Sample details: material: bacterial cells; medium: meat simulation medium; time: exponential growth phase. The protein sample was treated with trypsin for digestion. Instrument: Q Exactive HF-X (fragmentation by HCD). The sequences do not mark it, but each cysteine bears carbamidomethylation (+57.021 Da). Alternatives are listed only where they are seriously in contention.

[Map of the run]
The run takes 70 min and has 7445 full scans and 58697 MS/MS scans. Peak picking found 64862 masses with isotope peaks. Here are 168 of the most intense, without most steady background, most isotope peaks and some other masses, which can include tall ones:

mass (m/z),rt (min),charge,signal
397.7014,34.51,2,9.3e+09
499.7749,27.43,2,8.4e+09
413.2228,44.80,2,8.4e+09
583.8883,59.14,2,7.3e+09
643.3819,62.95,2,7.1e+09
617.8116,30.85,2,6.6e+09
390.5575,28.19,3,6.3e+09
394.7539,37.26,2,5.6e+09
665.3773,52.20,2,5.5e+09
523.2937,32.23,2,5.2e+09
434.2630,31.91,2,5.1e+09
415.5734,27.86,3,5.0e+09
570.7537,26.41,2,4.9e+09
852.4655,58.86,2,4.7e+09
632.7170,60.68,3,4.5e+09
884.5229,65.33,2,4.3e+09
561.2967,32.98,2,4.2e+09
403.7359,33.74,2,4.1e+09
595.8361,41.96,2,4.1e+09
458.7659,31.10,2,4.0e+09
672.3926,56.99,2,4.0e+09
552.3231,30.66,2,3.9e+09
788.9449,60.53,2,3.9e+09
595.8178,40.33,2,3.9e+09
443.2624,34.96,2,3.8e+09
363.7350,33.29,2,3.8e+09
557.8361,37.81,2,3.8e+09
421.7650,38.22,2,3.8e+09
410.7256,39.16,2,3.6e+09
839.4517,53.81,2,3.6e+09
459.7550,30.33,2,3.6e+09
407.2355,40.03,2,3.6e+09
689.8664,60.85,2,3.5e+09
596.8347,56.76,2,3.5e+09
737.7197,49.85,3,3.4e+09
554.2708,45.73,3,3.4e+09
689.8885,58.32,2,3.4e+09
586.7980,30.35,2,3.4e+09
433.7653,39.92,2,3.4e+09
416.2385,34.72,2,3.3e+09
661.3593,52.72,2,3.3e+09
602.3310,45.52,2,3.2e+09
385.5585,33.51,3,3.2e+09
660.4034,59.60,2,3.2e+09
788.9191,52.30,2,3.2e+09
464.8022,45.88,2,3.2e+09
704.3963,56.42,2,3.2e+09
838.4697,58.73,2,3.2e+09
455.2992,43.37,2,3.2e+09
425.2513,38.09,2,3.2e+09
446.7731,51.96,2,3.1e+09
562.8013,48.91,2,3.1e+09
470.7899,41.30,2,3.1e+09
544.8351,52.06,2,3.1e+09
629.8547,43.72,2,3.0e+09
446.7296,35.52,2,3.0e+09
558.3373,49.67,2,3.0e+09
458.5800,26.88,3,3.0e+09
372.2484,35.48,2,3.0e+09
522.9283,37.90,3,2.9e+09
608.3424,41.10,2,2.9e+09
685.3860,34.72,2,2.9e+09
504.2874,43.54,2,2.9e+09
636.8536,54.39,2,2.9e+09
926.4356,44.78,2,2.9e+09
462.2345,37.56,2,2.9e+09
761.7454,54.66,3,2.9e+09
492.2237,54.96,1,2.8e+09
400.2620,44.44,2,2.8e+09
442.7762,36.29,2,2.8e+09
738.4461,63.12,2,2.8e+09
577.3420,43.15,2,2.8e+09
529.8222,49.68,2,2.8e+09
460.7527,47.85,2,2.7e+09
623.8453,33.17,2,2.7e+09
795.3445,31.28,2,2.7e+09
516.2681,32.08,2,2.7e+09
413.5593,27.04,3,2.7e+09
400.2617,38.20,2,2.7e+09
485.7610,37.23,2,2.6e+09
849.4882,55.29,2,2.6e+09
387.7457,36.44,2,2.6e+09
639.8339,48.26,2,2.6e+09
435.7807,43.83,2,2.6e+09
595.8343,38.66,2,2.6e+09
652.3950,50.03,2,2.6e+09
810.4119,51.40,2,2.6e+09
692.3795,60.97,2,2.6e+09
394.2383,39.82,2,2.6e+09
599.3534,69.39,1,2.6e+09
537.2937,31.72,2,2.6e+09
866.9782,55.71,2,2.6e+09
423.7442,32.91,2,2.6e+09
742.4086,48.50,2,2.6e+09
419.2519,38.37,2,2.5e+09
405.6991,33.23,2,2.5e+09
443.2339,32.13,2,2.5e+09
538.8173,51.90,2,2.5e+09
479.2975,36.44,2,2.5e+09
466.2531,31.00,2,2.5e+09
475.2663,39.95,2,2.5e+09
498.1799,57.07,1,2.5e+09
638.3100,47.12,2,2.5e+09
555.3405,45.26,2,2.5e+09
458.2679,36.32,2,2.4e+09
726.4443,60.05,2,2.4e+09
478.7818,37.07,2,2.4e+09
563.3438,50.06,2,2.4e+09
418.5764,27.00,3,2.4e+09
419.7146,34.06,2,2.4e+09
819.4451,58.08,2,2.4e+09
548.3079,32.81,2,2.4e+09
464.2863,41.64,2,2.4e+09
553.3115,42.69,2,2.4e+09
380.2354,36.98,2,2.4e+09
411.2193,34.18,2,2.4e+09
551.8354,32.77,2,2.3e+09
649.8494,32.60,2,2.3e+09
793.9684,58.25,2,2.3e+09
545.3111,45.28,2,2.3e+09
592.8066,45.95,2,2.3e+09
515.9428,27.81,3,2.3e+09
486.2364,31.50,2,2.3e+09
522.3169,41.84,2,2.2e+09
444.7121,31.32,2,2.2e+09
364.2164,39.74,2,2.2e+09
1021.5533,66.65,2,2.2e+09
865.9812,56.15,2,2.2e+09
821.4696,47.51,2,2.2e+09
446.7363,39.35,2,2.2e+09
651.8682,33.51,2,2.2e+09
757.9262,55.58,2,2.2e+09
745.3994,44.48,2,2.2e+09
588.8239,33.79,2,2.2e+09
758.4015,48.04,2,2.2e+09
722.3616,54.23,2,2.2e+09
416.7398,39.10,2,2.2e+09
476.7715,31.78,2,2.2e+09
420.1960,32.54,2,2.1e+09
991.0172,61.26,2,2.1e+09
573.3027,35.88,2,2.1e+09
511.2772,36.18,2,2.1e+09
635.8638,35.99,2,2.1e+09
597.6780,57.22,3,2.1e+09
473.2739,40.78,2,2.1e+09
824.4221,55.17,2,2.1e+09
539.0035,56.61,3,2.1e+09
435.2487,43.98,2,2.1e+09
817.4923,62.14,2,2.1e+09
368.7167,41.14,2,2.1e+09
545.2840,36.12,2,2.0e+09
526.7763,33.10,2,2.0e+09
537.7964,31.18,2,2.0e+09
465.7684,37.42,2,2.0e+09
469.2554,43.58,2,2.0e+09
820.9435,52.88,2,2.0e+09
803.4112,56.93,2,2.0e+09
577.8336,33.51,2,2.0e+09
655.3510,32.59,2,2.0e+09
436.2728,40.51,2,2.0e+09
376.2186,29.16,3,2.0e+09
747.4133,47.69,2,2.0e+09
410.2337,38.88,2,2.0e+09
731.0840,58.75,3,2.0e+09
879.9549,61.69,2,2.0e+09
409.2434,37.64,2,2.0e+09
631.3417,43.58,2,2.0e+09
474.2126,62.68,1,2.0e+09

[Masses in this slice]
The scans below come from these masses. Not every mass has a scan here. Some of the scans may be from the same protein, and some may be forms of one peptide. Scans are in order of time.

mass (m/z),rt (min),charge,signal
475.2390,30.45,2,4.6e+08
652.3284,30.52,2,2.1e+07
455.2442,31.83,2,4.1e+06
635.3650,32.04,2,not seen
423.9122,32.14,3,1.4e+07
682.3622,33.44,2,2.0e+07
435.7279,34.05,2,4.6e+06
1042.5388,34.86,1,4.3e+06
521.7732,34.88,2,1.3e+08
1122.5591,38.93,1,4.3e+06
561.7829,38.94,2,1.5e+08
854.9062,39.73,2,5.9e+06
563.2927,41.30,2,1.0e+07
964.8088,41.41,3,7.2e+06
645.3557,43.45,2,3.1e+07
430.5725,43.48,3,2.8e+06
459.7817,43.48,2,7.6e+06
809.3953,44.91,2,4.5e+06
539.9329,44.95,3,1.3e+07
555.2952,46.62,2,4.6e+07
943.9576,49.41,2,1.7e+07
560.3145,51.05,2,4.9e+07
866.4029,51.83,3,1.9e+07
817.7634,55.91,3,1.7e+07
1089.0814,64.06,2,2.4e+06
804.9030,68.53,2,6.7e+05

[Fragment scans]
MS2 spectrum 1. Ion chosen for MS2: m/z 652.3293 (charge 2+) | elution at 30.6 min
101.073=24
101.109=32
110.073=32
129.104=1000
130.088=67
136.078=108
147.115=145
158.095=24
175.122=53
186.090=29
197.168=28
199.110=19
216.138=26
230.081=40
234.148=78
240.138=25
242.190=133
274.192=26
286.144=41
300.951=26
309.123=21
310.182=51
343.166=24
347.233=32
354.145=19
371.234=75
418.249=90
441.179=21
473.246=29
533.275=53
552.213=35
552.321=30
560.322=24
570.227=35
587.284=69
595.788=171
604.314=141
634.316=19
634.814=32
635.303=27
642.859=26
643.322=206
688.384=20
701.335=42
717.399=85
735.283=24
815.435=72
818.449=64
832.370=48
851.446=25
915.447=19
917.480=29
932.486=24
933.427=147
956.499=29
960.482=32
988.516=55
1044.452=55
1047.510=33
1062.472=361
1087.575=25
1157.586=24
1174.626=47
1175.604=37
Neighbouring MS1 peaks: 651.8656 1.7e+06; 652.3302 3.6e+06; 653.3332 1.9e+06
Leading candidate: LKETMNNYYK (0.99)
Protein: Phospholipase (CNY62_07680, A0A1D2KBV0)
Ions assigned:
- 147.115: y(1)
- 310.182: y(2)
- 473.246: y(3)
- 701.335: y(5)
- 832.370: y(6)
- 933.427: y(7)
- 1062.472: y(8)
- 595.788: y(9)^2
- 242.190: b(2)
- 371.234: b(3)
- 129.104: y(1)-H2O
- 130.088: y(1)-NH3
- 1044.452: y(8)-H2O
- 643.322: p-H2O^2
- 101.109: imm K
- 136.078: imm Y

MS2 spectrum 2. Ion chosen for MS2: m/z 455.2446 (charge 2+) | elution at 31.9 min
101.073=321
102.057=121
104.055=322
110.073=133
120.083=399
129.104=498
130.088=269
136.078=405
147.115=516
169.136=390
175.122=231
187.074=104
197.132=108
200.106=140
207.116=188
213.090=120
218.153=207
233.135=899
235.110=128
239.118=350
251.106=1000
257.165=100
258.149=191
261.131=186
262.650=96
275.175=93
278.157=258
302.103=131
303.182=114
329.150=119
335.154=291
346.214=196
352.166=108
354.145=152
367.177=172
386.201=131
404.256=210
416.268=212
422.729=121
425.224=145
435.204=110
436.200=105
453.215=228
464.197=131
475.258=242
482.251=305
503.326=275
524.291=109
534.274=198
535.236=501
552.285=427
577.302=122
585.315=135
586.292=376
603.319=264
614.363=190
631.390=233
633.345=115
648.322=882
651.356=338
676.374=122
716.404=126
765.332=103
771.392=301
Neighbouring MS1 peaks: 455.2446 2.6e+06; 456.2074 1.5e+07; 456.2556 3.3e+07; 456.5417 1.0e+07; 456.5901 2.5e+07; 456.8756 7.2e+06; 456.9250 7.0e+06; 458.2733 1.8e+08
Leading candidate: DYQVSVAK (0.98)
Protein: Lipoprotein (CNY62_07430, A0A1D2K100)
Ions assigned:
- 147.115: y(1)
- 218.153: y(2)
- 404.256: y(4)
- 503.326: y(5)
- 631.390: y(6)
- 129.104: y(1)-H2O
- 130.088: y(1)-NH3
- 614.363: y(6)-NH3
- 251.106: a(2)
- 258.149: internal SVA
- 101.073: imm Q
- 136.078: imm Y
Probably co-isolated: TNHVVVIQEAQK, charge 3, m/z 455.93; its peaks: y(2) 275.175, y(3) 346.214, y(4) 475.258, y(5) 603.319, y(6) 716.404

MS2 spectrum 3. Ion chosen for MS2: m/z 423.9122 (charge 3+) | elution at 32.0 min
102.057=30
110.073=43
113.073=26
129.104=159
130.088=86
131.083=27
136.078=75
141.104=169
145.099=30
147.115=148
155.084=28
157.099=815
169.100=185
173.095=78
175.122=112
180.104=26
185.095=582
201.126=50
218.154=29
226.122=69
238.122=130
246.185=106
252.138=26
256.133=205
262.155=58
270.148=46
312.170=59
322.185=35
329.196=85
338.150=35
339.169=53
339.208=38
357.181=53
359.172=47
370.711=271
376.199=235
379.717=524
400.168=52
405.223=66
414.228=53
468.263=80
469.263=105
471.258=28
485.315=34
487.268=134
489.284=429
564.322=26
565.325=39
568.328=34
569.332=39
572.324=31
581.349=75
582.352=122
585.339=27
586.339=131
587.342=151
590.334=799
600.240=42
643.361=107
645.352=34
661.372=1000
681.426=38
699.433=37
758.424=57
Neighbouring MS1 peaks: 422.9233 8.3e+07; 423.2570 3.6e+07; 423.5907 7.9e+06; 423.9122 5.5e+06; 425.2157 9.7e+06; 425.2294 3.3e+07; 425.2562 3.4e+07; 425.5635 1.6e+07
Leading candidate: VEEGELKGPIAK (0.90)
Protein: Aspartate--tRNA ligase (aspS, A0A1D2K775)
Ions assigned:
- 147.115: y(1)
- 218.154: y(2)
- 485.315: y(5)
- 130.088: y(1)-NH3
- 201.126: a(2)

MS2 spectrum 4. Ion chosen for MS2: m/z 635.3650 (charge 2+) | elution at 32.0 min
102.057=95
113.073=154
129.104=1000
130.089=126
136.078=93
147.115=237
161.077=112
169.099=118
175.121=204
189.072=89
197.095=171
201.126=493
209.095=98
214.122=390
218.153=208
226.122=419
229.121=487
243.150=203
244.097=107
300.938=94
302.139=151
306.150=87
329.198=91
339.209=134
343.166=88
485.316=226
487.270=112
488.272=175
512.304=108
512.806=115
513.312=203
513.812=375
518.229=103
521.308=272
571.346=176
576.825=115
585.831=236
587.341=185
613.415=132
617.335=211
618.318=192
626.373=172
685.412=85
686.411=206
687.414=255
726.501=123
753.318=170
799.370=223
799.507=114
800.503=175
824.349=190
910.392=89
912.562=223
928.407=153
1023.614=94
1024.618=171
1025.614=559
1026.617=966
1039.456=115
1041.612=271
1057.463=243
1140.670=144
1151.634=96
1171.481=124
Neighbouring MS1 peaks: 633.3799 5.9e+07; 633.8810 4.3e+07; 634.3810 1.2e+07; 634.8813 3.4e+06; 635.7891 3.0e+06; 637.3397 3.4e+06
The same neutral mass as scan 3, in a different charge state and at about the same time. Recurring here: that scan's y(1), y(2) and y(5).
Leading candidate: VEEGELKGPIAK (0.99)
Protein: Aspartate--tRNA ligase (aspS, A0A1D2K775)
Ions assigned:
- 147.115: y(1)
- 218.153: y(2)
- 485.316: y(5)
- 613.415: y(6)
- 726.501: y(7)
- 912.562: y(9)
- 1041.612: y(10)
- 521.308: y(10)^2
- 585.831: y(11)^2
- 229.121: b(2)
- 129.104: y(1)-H2O
- 130.089: y(1)-NH3
- 512.304: y(10)-H2O^2
- 576.825: y(11)-H2O^2
- 201.126: a(2)
- 339.209: internal GPIA
- 102.057: imm E
- 512.806: y(10)-H2O^2 M+1

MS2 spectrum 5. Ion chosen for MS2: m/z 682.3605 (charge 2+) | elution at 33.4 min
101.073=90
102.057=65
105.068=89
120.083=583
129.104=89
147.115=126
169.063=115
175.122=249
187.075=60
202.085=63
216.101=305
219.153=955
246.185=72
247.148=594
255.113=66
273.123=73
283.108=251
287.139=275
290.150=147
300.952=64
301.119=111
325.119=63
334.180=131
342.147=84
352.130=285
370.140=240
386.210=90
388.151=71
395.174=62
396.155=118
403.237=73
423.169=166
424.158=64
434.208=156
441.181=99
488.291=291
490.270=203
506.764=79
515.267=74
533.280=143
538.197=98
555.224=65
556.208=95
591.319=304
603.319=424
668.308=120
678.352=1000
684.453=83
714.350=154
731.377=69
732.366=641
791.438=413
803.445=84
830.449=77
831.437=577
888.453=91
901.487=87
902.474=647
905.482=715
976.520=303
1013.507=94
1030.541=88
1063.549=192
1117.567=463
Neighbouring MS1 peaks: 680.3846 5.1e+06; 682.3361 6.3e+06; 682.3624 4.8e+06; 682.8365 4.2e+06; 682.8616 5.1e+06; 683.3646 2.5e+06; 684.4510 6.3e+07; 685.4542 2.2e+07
Leading candidate: VFSQAVEN(+0.98)GGQVK (0.99)
Protein: Aspartate--tRNA ligase (aspS, A0A1D2K775)
Ions assigned:
- 147.115: y(1)
- 246.185: y(2)
- 488.291: y(5)
- 603.319: y(6)
- 732.366: y(7)
- 831.437: y(8)
- 902.474: y(9)
- 1030.541: y(10)
- 1117.567: y(11)
- 247.148: b(2)
- 334.180: b(3)
- 533.280: b(5)
- 129.104: y(1)-H2O
- 714.350: y(7)-H2O
- 1013.507: y(10)-NH3
- 506.764: y(10)-H2O^2
- 515.267: b(5)-H2O
- 219.153: a(2)
- 216.101: internal SQ
- 287.139: internal SQA
- 386.210: internal SQAV
- 434.208: internal FSQA
- 101.073: imm Q
- 102.057: imm E
- 120.083: imm F

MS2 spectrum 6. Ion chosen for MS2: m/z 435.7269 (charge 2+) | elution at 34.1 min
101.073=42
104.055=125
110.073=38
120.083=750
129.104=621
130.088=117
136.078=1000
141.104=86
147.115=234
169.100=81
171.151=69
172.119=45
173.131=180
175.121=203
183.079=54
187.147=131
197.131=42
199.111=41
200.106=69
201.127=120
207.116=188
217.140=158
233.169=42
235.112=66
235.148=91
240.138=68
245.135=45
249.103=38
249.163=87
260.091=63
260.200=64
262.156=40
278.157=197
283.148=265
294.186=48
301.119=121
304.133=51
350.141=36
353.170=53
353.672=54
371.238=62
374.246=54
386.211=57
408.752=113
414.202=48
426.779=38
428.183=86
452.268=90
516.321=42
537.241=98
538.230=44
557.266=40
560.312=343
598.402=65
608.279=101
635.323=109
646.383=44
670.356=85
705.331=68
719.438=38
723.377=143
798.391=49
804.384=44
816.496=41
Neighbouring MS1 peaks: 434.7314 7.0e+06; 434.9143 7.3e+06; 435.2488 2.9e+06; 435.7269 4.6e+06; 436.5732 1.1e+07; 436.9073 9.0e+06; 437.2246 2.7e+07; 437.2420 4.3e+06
Leading candidate: FYADNIK (0.99)
Protein: Uncharacterized protein (CNY62_05365, A0A1D2LNG6)
Ions assigned:
- 147.115: y(1)
- 260.200: y(2)
- 374.246: y(3)
- 560.312: y(5)
- 723.377: y(6)
- 129.104: y(1)-H2O
- 130.088: y(1)-NH3
- 283.148: a(2)
- 301.119: internal ADN
- 350.141: internal YAD
- 414.202: internal ADNI
- 120.083: imm F
- 136.078: imm Y
Probably co-isolated: KVVISAPASGDMK, charge 3, m/z 434.91; its peaks: y(2) 278.157, y(5) 537.241, b(6) 598.402, y(6) 608.279, y(7) 705.331

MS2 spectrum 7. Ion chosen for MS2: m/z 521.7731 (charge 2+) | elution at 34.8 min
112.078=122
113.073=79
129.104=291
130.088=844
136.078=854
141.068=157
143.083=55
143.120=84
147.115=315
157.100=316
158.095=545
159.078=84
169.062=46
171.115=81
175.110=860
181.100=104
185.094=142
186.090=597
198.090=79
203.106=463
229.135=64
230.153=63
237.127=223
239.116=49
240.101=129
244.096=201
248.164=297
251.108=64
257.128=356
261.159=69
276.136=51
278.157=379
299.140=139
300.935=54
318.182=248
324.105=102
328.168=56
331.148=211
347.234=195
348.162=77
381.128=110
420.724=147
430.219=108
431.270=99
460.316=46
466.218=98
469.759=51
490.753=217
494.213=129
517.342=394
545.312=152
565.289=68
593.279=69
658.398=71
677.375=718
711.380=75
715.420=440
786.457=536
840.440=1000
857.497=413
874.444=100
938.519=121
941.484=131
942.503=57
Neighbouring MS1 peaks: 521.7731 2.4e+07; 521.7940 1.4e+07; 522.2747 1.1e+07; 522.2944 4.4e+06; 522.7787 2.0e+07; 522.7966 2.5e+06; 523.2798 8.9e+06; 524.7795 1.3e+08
Leading candidate: TTYCGLVTK (0.99)
Protein: Aspartate--tRNA ligase (aspS, A0A1D2K775)
Ions assigned:
- 147.115: y(1)
- 248.164: y(2)
- 347.234: y(3)
- 460.316: y(4)
- 517.342: y(5)
- 677.375: y(6)
- 840.440: y(7)
- 420.724: y(7)^2
- 941.484: y(8)
- 203.106: b(2)
- 129.104: y(1)-H2O
- 130.088: y(1)-NH3
- 230.153: y(2)-H2O
- 185.094: b(2)-H2O
- 348.162: b(3)-H2O
- 175.110: a(2)
- 143.120: internal GL-CO
- 171.115: internal GL
- 324.105: internal YC
- 331.148: internal CGL
- 381.128: internal YCG
- 430.219: internal CGLV
- 494.213: internal YCGL
- 136.078: imm Y
Probably co-isolated: NAAAGLNIGGGK, charge 2, m/z 521.79; its peaks: b(2) 186.090, b(3) 257.128, y(3) 261.159, y(4) 318.182, b(4) 328.168, y(5) 431.270, y(6) 545.312, y(7) 658.398, y(8) 715.420, y(9) 786.457, y(10) 857.497

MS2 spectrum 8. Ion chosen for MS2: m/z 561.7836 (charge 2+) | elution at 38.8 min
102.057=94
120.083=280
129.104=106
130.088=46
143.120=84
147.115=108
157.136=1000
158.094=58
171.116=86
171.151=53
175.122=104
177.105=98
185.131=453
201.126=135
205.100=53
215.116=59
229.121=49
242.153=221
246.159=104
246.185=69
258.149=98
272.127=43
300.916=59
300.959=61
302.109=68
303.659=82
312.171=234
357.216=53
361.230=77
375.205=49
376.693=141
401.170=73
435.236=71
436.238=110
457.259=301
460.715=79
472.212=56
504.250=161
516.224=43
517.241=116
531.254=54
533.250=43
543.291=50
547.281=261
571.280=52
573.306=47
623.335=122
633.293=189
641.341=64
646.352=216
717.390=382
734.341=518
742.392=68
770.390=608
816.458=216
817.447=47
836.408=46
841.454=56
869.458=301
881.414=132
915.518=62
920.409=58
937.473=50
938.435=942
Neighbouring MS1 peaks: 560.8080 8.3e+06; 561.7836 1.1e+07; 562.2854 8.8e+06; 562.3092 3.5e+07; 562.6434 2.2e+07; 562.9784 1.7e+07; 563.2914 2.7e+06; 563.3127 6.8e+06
Leading candidate: ALGFTEEEAR (0.99)
Protein: Aspartate--tRNA ligase (aspS, A0A1D2K775)
Ions assigned:
- 175.122: y(1)
- 246.159: y(2)
- 375.205: y(3)
- 504.250: y(4)
- 633.293: y(5)
- 734.341: y(6)
- 881.414: y(7)
- 938.435: y(8)
- 185.131: b(2)
- 242.153: b(3)
- 158.094: y(1)-NH3
- 460.715: y(8)-H2O^2
- 157.136: a(2)
- 143.120: internal LG-CO
- 171.116: internal LG
- 177.105: internal GF-CO
- 205.100: internal GF
- 102.057: imm E
- 120.083: imm F
Probably co-isolated: RVSNPSEVVAVGDEVK, charge 3, m/z 562.31; its peaks: y(1) 147.115, y(2) 246.185, b(4) 457.259, y(5) 547.281, y(6) 646.352, y(7) 717.390, b(7) 770.390, y(8) 816.458, b(8) 869.458

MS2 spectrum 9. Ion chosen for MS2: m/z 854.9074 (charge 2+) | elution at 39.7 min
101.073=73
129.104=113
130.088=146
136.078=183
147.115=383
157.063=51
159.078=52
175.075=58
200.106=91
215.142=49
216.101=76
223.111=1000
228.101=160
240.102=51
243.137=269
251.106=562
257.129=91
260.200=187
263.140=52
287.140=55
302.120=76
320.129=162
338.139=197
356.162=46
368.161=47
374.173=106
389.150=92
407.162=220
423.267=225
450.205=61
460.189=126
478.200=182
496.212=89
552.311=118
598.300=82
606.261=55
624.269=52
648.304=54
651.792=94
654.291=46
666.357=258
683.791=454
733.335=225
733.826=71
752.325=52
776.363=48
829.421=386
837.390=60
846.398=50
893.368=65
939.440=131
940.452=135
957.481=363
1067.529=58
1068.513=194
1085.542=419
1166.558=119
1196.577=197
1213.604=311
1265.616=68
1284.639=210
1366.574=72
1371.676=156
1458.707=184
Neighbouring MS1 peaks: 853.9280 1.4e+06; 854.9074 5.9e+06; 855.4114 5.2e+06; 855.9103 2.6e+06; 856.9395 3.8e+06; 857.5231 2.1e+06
Leading candidate: SYSSAQQQYNEYIK (0.99)
Protein: Uncharacterized protein (CNY62_05365, A0A1D2LNG6)
Ions assigned:
- 147.115: y(1)
- 260.200: y(2)
- 423.267: y(3)
- 552.311: y(4)
- 666.357: y(5)
- 829.421: y(6)
- 957.481: y(7)
- 1085.542: y(8)
- 1213.604: y(9)
- 1284.639: y(10)
- 1371.676: y(11)
- 1458.707: y(12)
- 251.106: b(2)
- 338.139: b(3)
- 496.212: b(5)
- 624.269: b(6)
- 752.325: b(7)
- 129.104: y(1)-H2O
- 130.088: y(1)-NH3
- 940.452: y(7)-NH3
- 1067.529: y(8)-H2O
- 1068.513: y(8)-NH3
- 1196.577: y(9)-NH3
- 598.300: y(9)-H2O^2
- 320.129: b(3)-H2O
- 407.162: b(4)-H2O
- 478.200: b(5)-H2O
- 606.261: b(6)-H2O
- 223.111: a(2)
- 846.398: p-NH3^2
- 157.063: internal SS-H2O
- 159.078: internal SA
- 175.075: internal SS
- 200.106: internal AQ
- 257.129: internal QQ
- 287.140: internal SAQ
- 101.073: imm Q
- 136.078: imm Y
Probably co-isolated: NTGTAVNLYQSGDVDR, charge 2, m/z 855.42; its peaks: b(2) 216.101, b(4) 374.173, y(6) 648.304, y(7) 776.363, y(10) 1166.558

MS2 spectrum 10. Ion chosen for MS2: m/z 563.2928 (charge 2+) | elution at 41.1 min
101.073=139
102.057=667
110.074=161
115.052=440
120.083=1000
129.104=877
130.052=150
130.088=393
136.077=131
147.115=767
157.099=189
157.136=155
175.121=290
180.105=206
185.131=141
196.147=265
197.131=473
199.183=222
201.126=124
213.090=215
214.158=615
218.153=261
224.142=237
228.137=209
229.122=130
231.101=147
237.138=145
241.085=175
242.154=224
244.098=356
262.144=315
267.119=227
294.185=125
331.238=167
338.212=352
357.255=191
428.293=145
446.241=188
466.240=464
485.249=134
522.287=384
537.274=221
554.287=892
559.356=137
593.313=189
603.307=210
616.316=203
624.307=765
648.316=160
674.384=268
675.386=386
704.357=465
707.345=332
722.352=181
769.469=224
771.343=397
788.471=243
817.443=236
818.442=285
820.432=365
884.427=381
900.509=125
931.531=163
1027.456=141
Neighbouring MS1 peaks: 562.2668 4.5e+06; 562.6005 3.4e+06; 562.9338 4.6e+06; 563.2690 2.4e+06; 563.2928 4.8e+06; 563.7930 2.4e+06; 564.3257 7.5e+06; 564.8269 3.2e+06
Leading candidate: QLLM(+15.99)SAGFDK (0.99)
Protein: Aspartate--tRNA ligase (aspS, A0A1D2K775)
Ions assigned:
- 147.115: y(1)
- 262.144: y(2)
- 466.240: y(4)
- 537.274: y(5)
- 624.307: y(6)
- 771.343: y(7)
- 884.427: y(8)
- 242.154: b(2)
- 129.104: y(1)-H2O
- 130.088: y(1)-NH3
- 707.345: y(7)-CH4SO
- 820.432: y(8)-CH4SO
- 224.142: b(2)-H2O
- 338.212: b(3)-NH3
- 485.249: b(4)-NH3
- 101.073: a(1)
- 214.158: a(2)
- 554.287: p-H2O^2
- 120.083: imm F
Probably co-isolated: GGEFGCM(+15.99)IITHYQR, charge 3, m/z 562.27; its peaks: b(2) 115.052, y(1) 175.121, b(3) 244.098, y(4) 603.307, y(5) 704.357, y(6) 817.443

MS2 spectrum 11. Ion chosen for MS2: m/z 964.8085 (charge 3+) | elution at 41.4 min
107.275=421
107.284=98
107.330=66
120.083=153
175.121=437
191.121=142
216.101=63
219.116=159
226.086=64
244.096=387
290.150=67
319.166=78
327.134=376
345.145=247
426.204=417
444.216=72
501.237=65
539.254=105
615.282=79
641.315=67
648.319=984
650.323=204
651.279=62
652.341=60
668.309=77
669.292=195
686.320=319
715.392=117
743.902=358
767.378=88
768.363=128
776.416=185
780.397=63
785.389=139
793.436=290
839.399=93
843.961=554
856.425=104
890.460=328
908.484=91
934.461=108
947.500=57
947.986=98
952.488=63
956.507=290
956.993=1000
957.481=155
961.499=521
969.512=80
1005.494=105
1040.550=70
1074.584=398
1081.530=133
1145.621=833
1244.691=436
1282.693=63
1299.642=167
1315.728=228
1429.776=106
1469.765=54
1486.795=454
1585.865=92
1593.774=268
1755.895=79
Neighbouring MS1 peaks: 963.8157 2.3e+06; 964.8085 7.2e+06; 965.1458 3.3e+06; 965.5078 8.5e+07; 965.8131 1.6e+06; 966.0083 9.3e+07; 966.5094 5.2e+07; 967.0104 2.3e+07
Leading candidate: unassigned

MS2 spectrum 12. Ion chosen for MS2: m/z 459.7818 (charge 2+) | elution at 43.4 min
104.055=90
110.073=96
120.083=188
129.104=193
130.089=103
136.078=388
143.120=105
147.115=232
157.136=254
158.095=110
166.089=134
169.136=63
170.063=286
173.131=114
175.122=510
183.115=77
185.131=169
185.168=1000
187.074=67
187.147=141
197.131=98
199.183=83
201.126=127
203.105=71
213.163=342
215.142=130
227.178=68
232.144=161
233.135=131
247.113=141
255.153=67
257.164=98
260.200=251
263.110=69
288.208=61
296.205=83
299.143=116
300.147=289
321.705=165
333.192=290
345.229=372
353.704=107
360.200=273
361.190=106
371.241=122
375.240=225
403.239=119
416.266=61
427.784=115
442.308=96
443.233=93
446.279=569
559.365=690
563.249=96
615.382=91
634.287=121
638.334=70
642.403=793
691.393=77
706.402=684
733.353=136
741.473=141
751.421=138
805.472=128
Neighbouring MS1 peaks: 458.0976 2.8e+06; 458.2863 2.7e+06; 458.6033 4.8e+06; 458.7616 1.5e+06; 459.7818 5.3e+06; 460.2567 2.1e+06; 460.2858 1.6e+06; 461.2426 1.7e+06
Leading candidate: IVM(+15.99)LLTGR (0.99)
Protein: Aspartate--tRNA ligase (aspS, A0A1D2K775)
Ions assigned:
- 175.122: y(1)
- 232.144: y(2)
- 333.192: y(3)
- 446.279: y(4)
- 559.365: y(5)
- 706.402: y(6)
- 353.704: y(6)^2
- 805.472: y(7)
- 403.239: y(7)^2
- 213.163: b(2)
- 360.200: b(3)
- 158.095: y(1)-NH3
- 642.403: y(6)-CH4SO
- 321.705: y(6)-CH4SO^2
- 741.473: y(7)-CH4SO
- 371.241: y(7)-CH4SO^2
- 185.168: a(2)
- 427.784: p-CH4SO^2
- 187.147: internal LT-CO
- 197.131: internal LT-H2O
- 199.183: internal LL-CO
- 215.142: internal LT
- 227.178: internal LL
- 247.113: internal VM(+15.99)
- 104.055: imm M

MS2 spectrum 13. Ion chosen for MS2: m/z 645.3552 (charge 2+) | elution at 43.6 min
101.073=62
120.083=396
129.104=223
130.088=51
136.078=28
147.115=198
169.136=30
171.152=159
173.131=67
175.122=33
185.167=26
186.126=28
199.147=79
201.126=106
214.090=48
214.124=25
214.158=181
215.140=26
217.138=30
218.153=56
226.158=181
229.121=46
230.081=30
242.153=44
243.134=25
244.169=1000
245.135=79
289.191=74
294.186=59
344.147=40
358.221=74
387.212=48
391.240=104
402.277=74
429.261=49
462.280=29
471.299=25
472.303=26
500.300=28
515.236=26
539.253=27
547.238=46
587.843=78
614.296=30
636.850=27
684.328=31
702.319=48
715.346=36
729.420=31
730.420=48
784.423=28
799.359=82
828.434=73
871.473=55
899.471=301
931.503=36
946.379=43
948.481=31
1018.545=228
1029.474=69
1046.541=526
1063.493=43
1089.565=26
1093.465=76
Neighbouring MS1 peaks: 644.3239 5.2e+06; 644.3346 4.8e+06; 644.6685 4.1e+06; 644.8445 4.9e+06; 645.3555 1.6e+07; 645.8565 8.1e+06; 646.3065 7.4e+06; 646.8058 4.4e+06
Leading candidate: DNIRDTIAFPK (0.99)
Protein: Aspartate--tRNA ligase (aspS, A0A1D2K775)
Ions assigned:
- 147.115: y(1)
- 244.169: y(2)
- 391.240: y(3)
- 462.280: y(4)
- 587.843: y(10)^2
- 230.081: b(2)
- 614.296: b(5)
- 715.346: b(6)
- 828.434: b(7)
- 899.471: b(8)
- 1046.541: b(9)
- 129.104: y(1)-H2O
- 130.088: y(1)-NH3
- 226.158: y(2)-H2O
- 871.473: a(8)
- 1018.545: a(9)
- 215.140: internal TI
- 120.083: imm F

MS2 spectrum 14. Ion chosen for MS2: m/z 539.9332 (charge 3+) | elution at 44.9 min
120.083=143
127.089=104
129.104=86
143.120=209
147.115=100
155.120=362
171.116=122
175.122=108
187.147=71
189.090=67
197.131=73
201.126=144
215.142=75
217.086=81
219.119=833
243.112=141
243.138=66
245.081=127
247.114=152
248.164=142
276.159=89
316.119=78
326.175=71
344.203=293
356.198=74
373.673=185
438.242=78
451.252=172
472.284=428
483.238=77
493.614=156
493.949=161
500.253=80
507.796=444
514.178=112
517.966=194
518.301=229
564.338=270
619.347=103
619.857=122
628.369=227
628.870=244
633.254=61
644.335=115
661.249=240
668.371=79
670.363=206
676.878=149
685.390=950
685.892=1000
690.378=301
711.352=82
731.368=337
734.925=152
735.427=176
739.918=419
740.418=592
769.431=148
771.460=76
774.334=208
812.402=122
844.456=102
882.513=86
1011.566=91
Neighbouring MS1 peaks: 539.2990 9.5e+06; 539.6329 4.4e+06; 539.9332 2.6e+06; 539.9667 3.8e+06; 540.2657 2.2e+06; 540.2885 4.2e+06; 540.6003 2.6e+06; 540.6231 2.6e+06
Leading candidate: DTCHFILSGDPVEK (0.99)
Protein: DUF2507 domain-containing protein (BTBSAS_100017, A0A1D2LT86)
Ions assigned:
- 147.115: y(1)
- 276.159: y(2)
- 472.284: y(4)
- 644.335: y(6)
- 731.368: y(7)
- 844.456: y(8)
- 217.086: b(2)
- 514.178: b(4)
- 661.249: b(5)
- 774.334: b(6)
- 129.104: y(1)-H2O
- 189.090: a(2)
- 633.254: a(5)
- 120.083: imm F

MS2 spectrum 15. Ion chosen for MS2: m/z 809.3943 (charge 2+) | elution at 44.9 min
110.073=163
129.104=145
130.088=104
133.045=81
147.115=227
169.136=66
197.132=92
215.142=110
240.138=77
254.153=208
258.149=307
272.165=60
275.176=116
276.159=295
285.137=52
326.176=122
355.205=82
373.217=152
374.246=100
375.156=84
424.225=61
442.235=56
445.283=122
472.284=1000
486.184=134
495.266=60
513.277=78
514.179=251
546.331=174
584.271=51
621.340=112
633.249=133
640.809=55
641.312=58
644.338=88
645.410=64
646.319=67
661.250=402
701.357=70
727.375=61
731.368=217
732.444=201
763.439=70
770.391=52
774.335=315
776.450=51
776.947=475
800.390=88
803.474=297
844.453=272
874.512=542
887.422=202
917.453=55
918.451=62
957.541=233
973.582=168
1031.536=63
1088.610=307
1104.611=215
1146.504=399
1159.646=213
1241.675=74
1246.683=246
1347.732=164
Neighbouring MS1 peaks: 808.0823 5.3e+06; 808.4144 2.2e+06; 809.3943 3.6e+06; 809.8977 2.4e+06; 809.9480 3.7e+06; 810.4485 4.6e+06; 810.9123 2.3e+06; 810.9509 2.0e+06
The same neutral mass as scan 14, in a different charge state and at about the same time. The peaks in common include scan 14's b(5), b(6), y(1), y(2), y(4), y(6), y(7) and y(8).
Leading candidate: DTCHFILSGDPVEK (0.99)
Protein: DUF2507 domain-containing protein (BTBSAS_100017, A0A1D2LT86)
Ions assigned:
- 147.115: y(1)
- 276.159: y(2)
- 472.284: y(4)
- 644.338: y(6)
- 731.368: y(7)
- 844.453: y(8)
- 957.541: y(9)
- 1104.611: y(10)
- 1241.675: y(11)
- 621.340: y(11)^2
- 701.357: y(12)^2
- 514.179: b(4)
- 661.250: b(5)
- 774.335: b(6)
- 887.422: b(7)
- 1146.504: b(10)
- 129.104: y(1)-H2O
- 130.088: y(1)-NH3
- 258.149: y(2)-H2O
- 486.184: a(4)
- 800.390: p-H2O^2
- 169.136: internal PV-CO
- 197.132: internal PV
- 285.137: internal HF
- 326.176: internal PVE
- 110.073: imm H
- 133.045: imm C(cam)
Probably co-isolated: GTITSADVAASVTAVQK, charge 2, m/z 809.95; its peaks: b(3) 272.165, y(2) 275.176, y(3) 374.246, y(4) 445.283, y(5) 546.331, y(8) 803.474, y(9) 874.512, y(10) 973.582, y(11) 1088.610, y(12) 1159.646, y(13) 1246.683, y(14) 1347.732

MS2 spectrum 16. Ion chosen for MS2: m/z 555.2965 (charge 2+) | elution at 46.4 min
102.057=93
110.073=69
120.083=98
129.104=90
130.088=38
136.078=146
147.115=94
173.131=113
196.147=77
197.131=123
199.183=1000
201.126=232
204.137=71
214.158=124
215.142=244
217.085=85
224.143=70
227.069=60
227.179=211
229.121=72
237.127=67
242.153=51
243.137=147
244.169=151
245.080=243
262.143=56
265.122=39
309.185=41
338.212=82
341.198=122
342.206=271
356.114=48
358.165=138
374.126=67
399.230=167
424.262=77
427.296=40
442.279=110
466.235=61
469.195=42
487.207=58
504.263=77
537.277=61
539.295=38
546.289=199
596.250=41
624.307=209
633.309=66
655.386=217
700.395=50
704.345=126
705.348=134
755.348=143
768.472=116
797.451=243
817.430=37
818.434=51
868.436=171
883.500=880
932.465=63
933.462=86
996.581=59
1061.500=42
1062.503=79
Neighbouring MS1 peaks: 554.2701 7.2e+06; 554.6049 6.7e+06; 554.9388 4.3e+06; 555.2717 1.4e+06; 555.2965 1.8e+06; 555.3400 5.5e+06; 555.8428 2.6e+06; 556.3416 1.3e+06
Relative to scan 10, this peptide measures about 15.99 Da lighter. The peaks in common include scan 10's b(2), y(1), y(2), y(4), y(5) and y(6). Shifted by that mass: scan 10's y(7) to 755.348, y(8) to 868.436.
Leading candidate: QLLMSAGFDK (0.99)
Protein: Aspartate--tRNA ligase (aspS, A0A1D2K775)
Ions assigned:
- 147.115: y(1)
- 262.143: y(2)
- 466.235: y(4)
- 537.277: y(5)
- 624.307: y(6)
- 755.348: y(7)
- 868.436: y(8)
- 242.153: b(2)
- 129.104: y(1)-H2O
- 130.088: y(1)-NH3
- 224.143: b(2)-H2O
- 338.212: b(3)-NH3
- 214.158: a(2)
- 546.289: p-H2O^2
- 120.083: imm F
Probably co-isolated: IEDELEDLAEYHGK, charge 3, m/z 554.27; its peaks: y(2) 204.137, b(2) 243.137, y(3) 341.198, b(3) 358.165, b(4) 487.207, y(4) 504.263, y(5) 633.309, y(6) 704.345, y(7) 817.430, y(8) 932.465, y(9) 1061.500

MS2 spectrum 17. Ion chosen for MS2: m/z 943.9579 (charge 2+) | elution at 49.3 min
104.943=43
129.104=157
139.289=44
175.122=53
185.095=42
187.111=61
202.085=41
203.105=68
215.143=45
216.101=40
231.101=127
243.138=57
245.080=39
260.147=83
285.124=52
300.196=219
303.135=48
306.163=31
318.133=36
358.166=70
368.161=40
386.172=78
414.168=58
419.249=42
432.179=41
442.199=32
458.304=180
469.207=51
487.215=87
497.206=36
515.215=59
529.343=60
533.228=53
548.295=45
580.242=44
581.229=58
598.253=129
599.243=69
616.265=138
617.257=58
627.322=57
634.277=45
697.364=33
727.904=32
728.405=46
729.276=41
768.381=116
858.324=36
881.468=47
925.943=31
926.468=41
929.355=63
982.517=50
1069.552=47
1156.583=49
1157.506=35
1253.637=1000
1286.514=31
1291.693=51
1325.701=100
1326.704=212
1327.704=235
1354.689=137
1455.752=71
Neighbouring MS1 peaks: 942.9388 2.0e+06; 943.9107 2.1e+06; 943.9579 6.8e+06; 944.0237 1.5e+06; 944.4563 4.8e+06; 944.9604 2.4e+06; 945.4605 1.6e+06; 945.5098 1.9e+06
Leading candidate: TESNTTPSSTLGYELMR (0.99)
Protein: DUF2507 domain-containing protein (BTBSAS_100017, A0A1D2LT86)
Ions assigned:
- 175.122: y(1)
- 306.163: y(2)
- 419.249: y(3)
- 548.295: y(4)
- 768.381: y(6)
- 881.468: y(7)
- 982.517: y(8)
- 1069.552: y(9)
- 1156.583: y(10)
- 1253.637: y(11)
- 627.322: y(11)^2
- 1354.689: y(12)
- 231.101: b(2)
- 318.133: b(3)
- 432.179: b(4)
- 533.228: b(5)
- 634.277: b(6)
- 414.168: b(4)-H2O
- 515.215: b(5)-H2O
- 616.265: b(6)-H2O
- 203.105: a(2)
- 185.095: internal PS
- 202.085: internal SN
- 215.143: internal TL
- 216.101: internal NT
- 243.138: internal EL
- 285.124: internal SNT-H2O
- 303.135: internal SNT

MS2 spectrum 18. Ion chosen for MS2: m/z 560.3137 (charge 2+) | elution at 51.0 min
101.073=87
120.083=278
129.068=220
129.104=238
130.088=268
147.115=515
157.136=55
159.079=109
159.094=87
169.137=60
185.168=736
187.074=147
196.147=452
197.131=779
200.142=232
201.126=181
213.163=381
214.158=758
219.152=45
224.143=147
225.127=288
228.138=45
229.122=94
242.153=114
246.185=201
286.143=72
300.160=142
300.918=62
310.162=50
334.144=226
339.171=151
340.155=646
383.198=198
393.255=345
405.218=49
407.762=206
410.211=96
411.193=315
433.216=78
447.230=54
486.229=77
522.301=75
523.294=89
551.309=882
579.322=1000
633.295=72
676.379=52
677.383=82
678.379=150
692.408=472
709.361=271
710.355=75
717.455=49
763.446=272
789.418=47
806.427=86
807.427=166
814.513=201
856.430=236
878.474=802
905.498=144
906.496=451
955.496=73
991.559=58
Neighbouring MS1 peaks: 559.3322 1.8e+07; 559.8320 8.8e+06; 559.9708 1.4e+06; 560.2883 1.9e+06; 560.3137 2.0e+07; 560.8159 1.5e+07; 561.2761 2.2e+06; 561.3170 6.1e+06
Leading candidate: QIDALGEFVK (0.99)
Protein: Aspartate--tRNA ligase (aspS, A0A1D2K775)
Ions assigned:
- 147.115: y(1)
- 246.185: y(2)
- 393.255: y(3)
- 522.301: y(4)
- 579.322: y(5)
- 692.408: y(6)
- 763.446: y(7)
- 878.474: y(8)
- 991.559: y(9)
- 242.153: b(2)
- 129.104: y(1)-H2O
- 130.088: y(1)-NH3
- 224.143: b(2)-H2O
- 225.127: b(2)-NH3
- 339.171: b(3)-H2O
- 340.155: b(3)-NH3
- 410.211: b(4)-H2O
- 411.193: b(4)-NH3
- 523.294: b(5)-H2O
- 709.361: b(7)-H2O
- 856.430: b(8)-H2O
- 955.496: b(9)-H2O
- 101.073: a(1)
- 214.158: a(2)
- 551.309: p-H2O^2
- 159.079: internal DA-CO
- 187.074: internal DA
- 201.126: internal ID-CO
- 229.122: internal ID
- 300.160: internal IDA
- 334.144: internal GEF
- 433.216: internal GEFV
- 447.230: internal LGEF
- 120.083: imm F

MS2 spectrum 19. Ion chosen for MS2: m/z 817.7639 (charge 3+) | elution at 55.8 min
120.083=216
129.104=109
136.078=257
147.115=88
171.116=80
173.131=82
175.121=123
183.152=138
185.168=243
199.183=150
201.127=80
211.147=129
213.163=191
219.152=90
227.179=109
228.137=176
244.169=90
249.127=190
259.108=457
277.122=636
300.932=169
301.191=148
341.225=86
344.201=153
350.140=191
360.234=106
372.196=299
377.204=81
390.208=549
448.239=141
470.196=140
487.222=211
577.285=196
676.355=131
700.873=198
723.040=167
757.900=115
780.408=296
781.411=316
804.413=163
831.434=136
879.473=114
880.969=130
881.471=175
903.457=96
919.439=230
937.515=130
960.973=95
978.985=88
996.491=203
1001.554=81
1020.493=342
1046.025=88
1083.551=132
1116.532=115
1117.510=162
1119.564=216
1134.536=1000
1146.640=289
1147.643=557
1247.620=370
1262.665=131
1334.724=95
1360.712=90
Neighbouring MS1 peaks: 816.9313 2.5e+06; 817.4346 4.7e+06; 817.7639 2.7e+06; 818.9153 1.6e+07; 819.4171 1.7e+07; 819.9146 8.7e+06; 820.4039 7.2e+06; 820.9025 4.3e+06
Leading candidate: VIFVADYIEPNREFPGVEEAR via the M+1 peak (0.90)
Protein: bis(5'-nucleosyl)-tetraphosphatase (symmetrical) (yqeK, A0A1D2LGG1)
Ions assigned:
- 175.121: y(1)
- 903.457: y(15)^2
- 960.973: y(16)^2
- 996.491: y(17)^2
- 1046.025: y(18)^2
- 1119.564: y(19)^2
- 213.163: b(2)
- 360.234: b(3)
- 487.222: y(4)-NH3
- 700.873: b(12)-NH3^2
- 185.168: a(2)
- 120.083: imm F
- 136.078: imm Y

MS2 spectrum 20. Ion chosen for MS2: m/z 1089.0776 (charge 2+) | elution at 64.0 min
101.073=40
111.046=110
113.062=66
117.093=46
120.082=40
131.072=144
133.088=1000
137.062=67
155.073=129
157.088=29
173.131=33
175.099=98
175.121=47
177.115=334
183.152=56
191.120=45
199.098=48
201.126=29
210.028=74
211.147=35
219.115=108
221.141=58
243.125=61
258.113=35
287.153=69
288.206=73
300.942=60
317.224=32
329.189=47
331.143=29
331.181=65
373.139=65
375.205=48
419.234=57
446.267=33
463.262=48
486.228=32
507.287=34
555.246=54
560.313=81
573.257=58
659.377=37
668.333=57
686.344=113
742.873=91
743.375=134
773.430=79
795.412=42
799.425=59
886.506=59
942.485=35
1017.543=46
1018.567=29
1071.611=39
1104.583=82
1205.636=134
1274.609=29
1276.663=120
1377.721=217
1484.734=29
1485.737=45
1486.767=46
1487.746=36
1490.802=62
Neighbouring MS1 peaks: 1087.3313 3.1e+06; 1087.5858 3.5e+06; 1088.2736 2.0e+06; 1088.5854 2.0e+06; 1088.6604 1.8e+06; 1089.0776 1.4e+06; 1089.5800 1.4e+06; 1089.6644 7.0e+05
Leading candidate: SLQEDLITATSMLNVNEGLK via the M+1 peak (0.99)
Protein: Uncharacterized protein (CNY62_05365, A0A1D2LNG6)
Ions assigned:
- 317.224: y(3)
- 446.267: y(4)
- 560.313: y(5)
- 659.377: y(6)
- 773.430: y(7)
- 886.506: y(8)
- 1017.543: y(9)
- 1104.583: y(10)
- 1205.636: y(11)
- 1276.663: y(12)
- 1377.721: y(13)
- 1490.802: y(14)
- 201.126: b(2)
- 329.189: b(3)
- 573.257: b(5)
- 686.344: b(6)
- 799.425: b(7)
- 555.246: b(5)-H2O
- 668.333: b(6)-H2O
- 173.131: a(2)
- 373.139: internal QED
- 486.228: internal LQED
- 101.073: imm Q

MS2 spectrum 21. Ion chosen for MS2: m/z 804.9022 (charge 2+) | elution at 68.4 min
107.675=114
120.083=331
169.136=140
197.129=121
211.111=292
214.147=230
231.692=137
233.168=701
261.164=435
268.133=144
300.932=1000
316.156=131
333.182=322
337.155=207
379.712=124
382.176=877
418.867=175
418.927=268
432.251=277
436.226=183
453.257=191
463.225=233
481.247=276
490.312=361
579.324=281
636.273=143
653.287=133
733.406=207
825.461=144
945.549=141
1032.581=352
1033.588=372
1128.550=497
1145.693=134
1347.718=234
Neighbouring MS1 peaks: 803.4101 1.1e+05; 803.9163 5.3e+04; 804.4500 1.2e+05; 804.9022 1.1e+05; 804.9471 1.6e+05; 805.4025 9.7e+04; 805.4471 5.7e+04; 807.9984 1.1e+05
Leading candidate: LN(-17.03)GNVGDMFVFVADK (0.70); alternatively another sequence or form (0.30)
Protein: Aspartate--tRNA ligase (aspS, A0A1D2K775), if the peptide is right
Ions assigned:
- 333.182: y(3)
- 432.251: y(4)
- 579.324: y(5)
- 825.461: y(7)
- 1128.550: y(10)
- 211.111: b(2)
- 268.133: b(3)
- 382.176: b(4)
- 481.247: b(5)
- 653.287: b(7)
- 316.156: y(3)-NH3
- 636.273: b(7)-NH3
- 120.083: imm F

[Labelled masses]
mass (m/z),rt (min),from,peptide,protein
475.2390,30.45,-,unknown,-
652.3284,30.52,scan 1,LKETMNNYYK,Phospholipase (A0A1D2KBV0)
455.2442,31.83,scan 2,DYQVSVAK,Lipoprotein (A0A1D2K100)
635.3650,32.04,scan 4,VEEGELKGPIAK,aspS
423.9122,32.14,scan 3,VEEGELKGPIAK,aspS
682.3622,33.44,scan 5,VFSQAVEN(+0.98)GGQVK,aspS
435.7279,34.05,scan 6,FYADNIK,Uncharacterized protein (A0A1D2LNG6)
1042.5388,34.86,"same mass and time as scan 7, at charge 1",TTYCGLVTK,aspS
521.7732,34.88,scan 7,TTYCGLVTK,aspS
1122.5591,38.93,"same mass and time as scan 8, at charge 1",ALGFTEEEAR,aspS
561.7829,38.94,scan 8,ALGFTEEEAR,aspS
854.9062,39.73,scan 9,SYSSAQQQYNEYIK,Uncharacterized protein (A0A1D2LNG6)
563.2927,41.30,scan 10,QLLM(+15.99)SAGFDK,aspS
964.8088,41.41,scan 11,unknown,-
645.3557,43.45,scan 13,DNIRDTIAFPK,aspS
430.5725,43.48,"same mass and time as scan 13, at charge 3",DNIRDTIAFPK,aspS
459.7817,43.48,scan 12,IVM(+15.99)LLTGR,aspS
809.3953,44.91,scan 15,DTCHFILSGDPVEK,DUF2507 domain-containing protein (A0A1D2LT86)
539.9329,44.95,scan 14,DTCHFILSGDPVEK,DUF2507 domain-containing protein (A0A1D2LT86)
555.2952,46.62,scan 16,QLLMSAGFDK,aspS
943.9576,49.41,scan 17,TESNTTPSSTLGYELMR,DUF2507 domain-containing protein (A0A1D2LT86)
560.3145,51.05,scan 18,QIDALGEFVK,aspS
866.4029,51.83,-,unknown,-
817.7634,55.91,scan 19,VIFVADYIEPNREFPGVEEAR via the M+1 peak,yqeK
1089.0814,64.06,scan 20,SLQEDLITATSMLNVNEGLK via the M+1 peak,Uncharacterized protein (A0A1D2LNG6)
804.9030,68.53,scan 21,LN(-17.03)GNVGDMFVFVADK (uncertain),"aspS, if the peptide is right"

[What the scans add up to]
- Scans 3, 4, 5, 7, 8, 10, 12, 13, 16 and 18: 8 peptides of Aspartate--tRNA ligase (aspS, A0A1D2K775). These scans cover residues 5-13, 204-213, 312-324, 339-348, 360-371, 504-513 and 540-558 of its 590 residues. Scan 21 may belong here too.
- Scans 6, 9 and 20: 3 peptides of Uncharacterized protein (CNY62_05365, A0A1D2LNG6). These scans cover residues 110-129 and 164-184 of its 456 residues.
- Scans 14, 15 and 17: 2 peptides of DUF2507 domain-containing protein (BTBSAS_100017, A0A1D2LT86). These scans cover residues 2-18 and 73-86 of its 155 residues.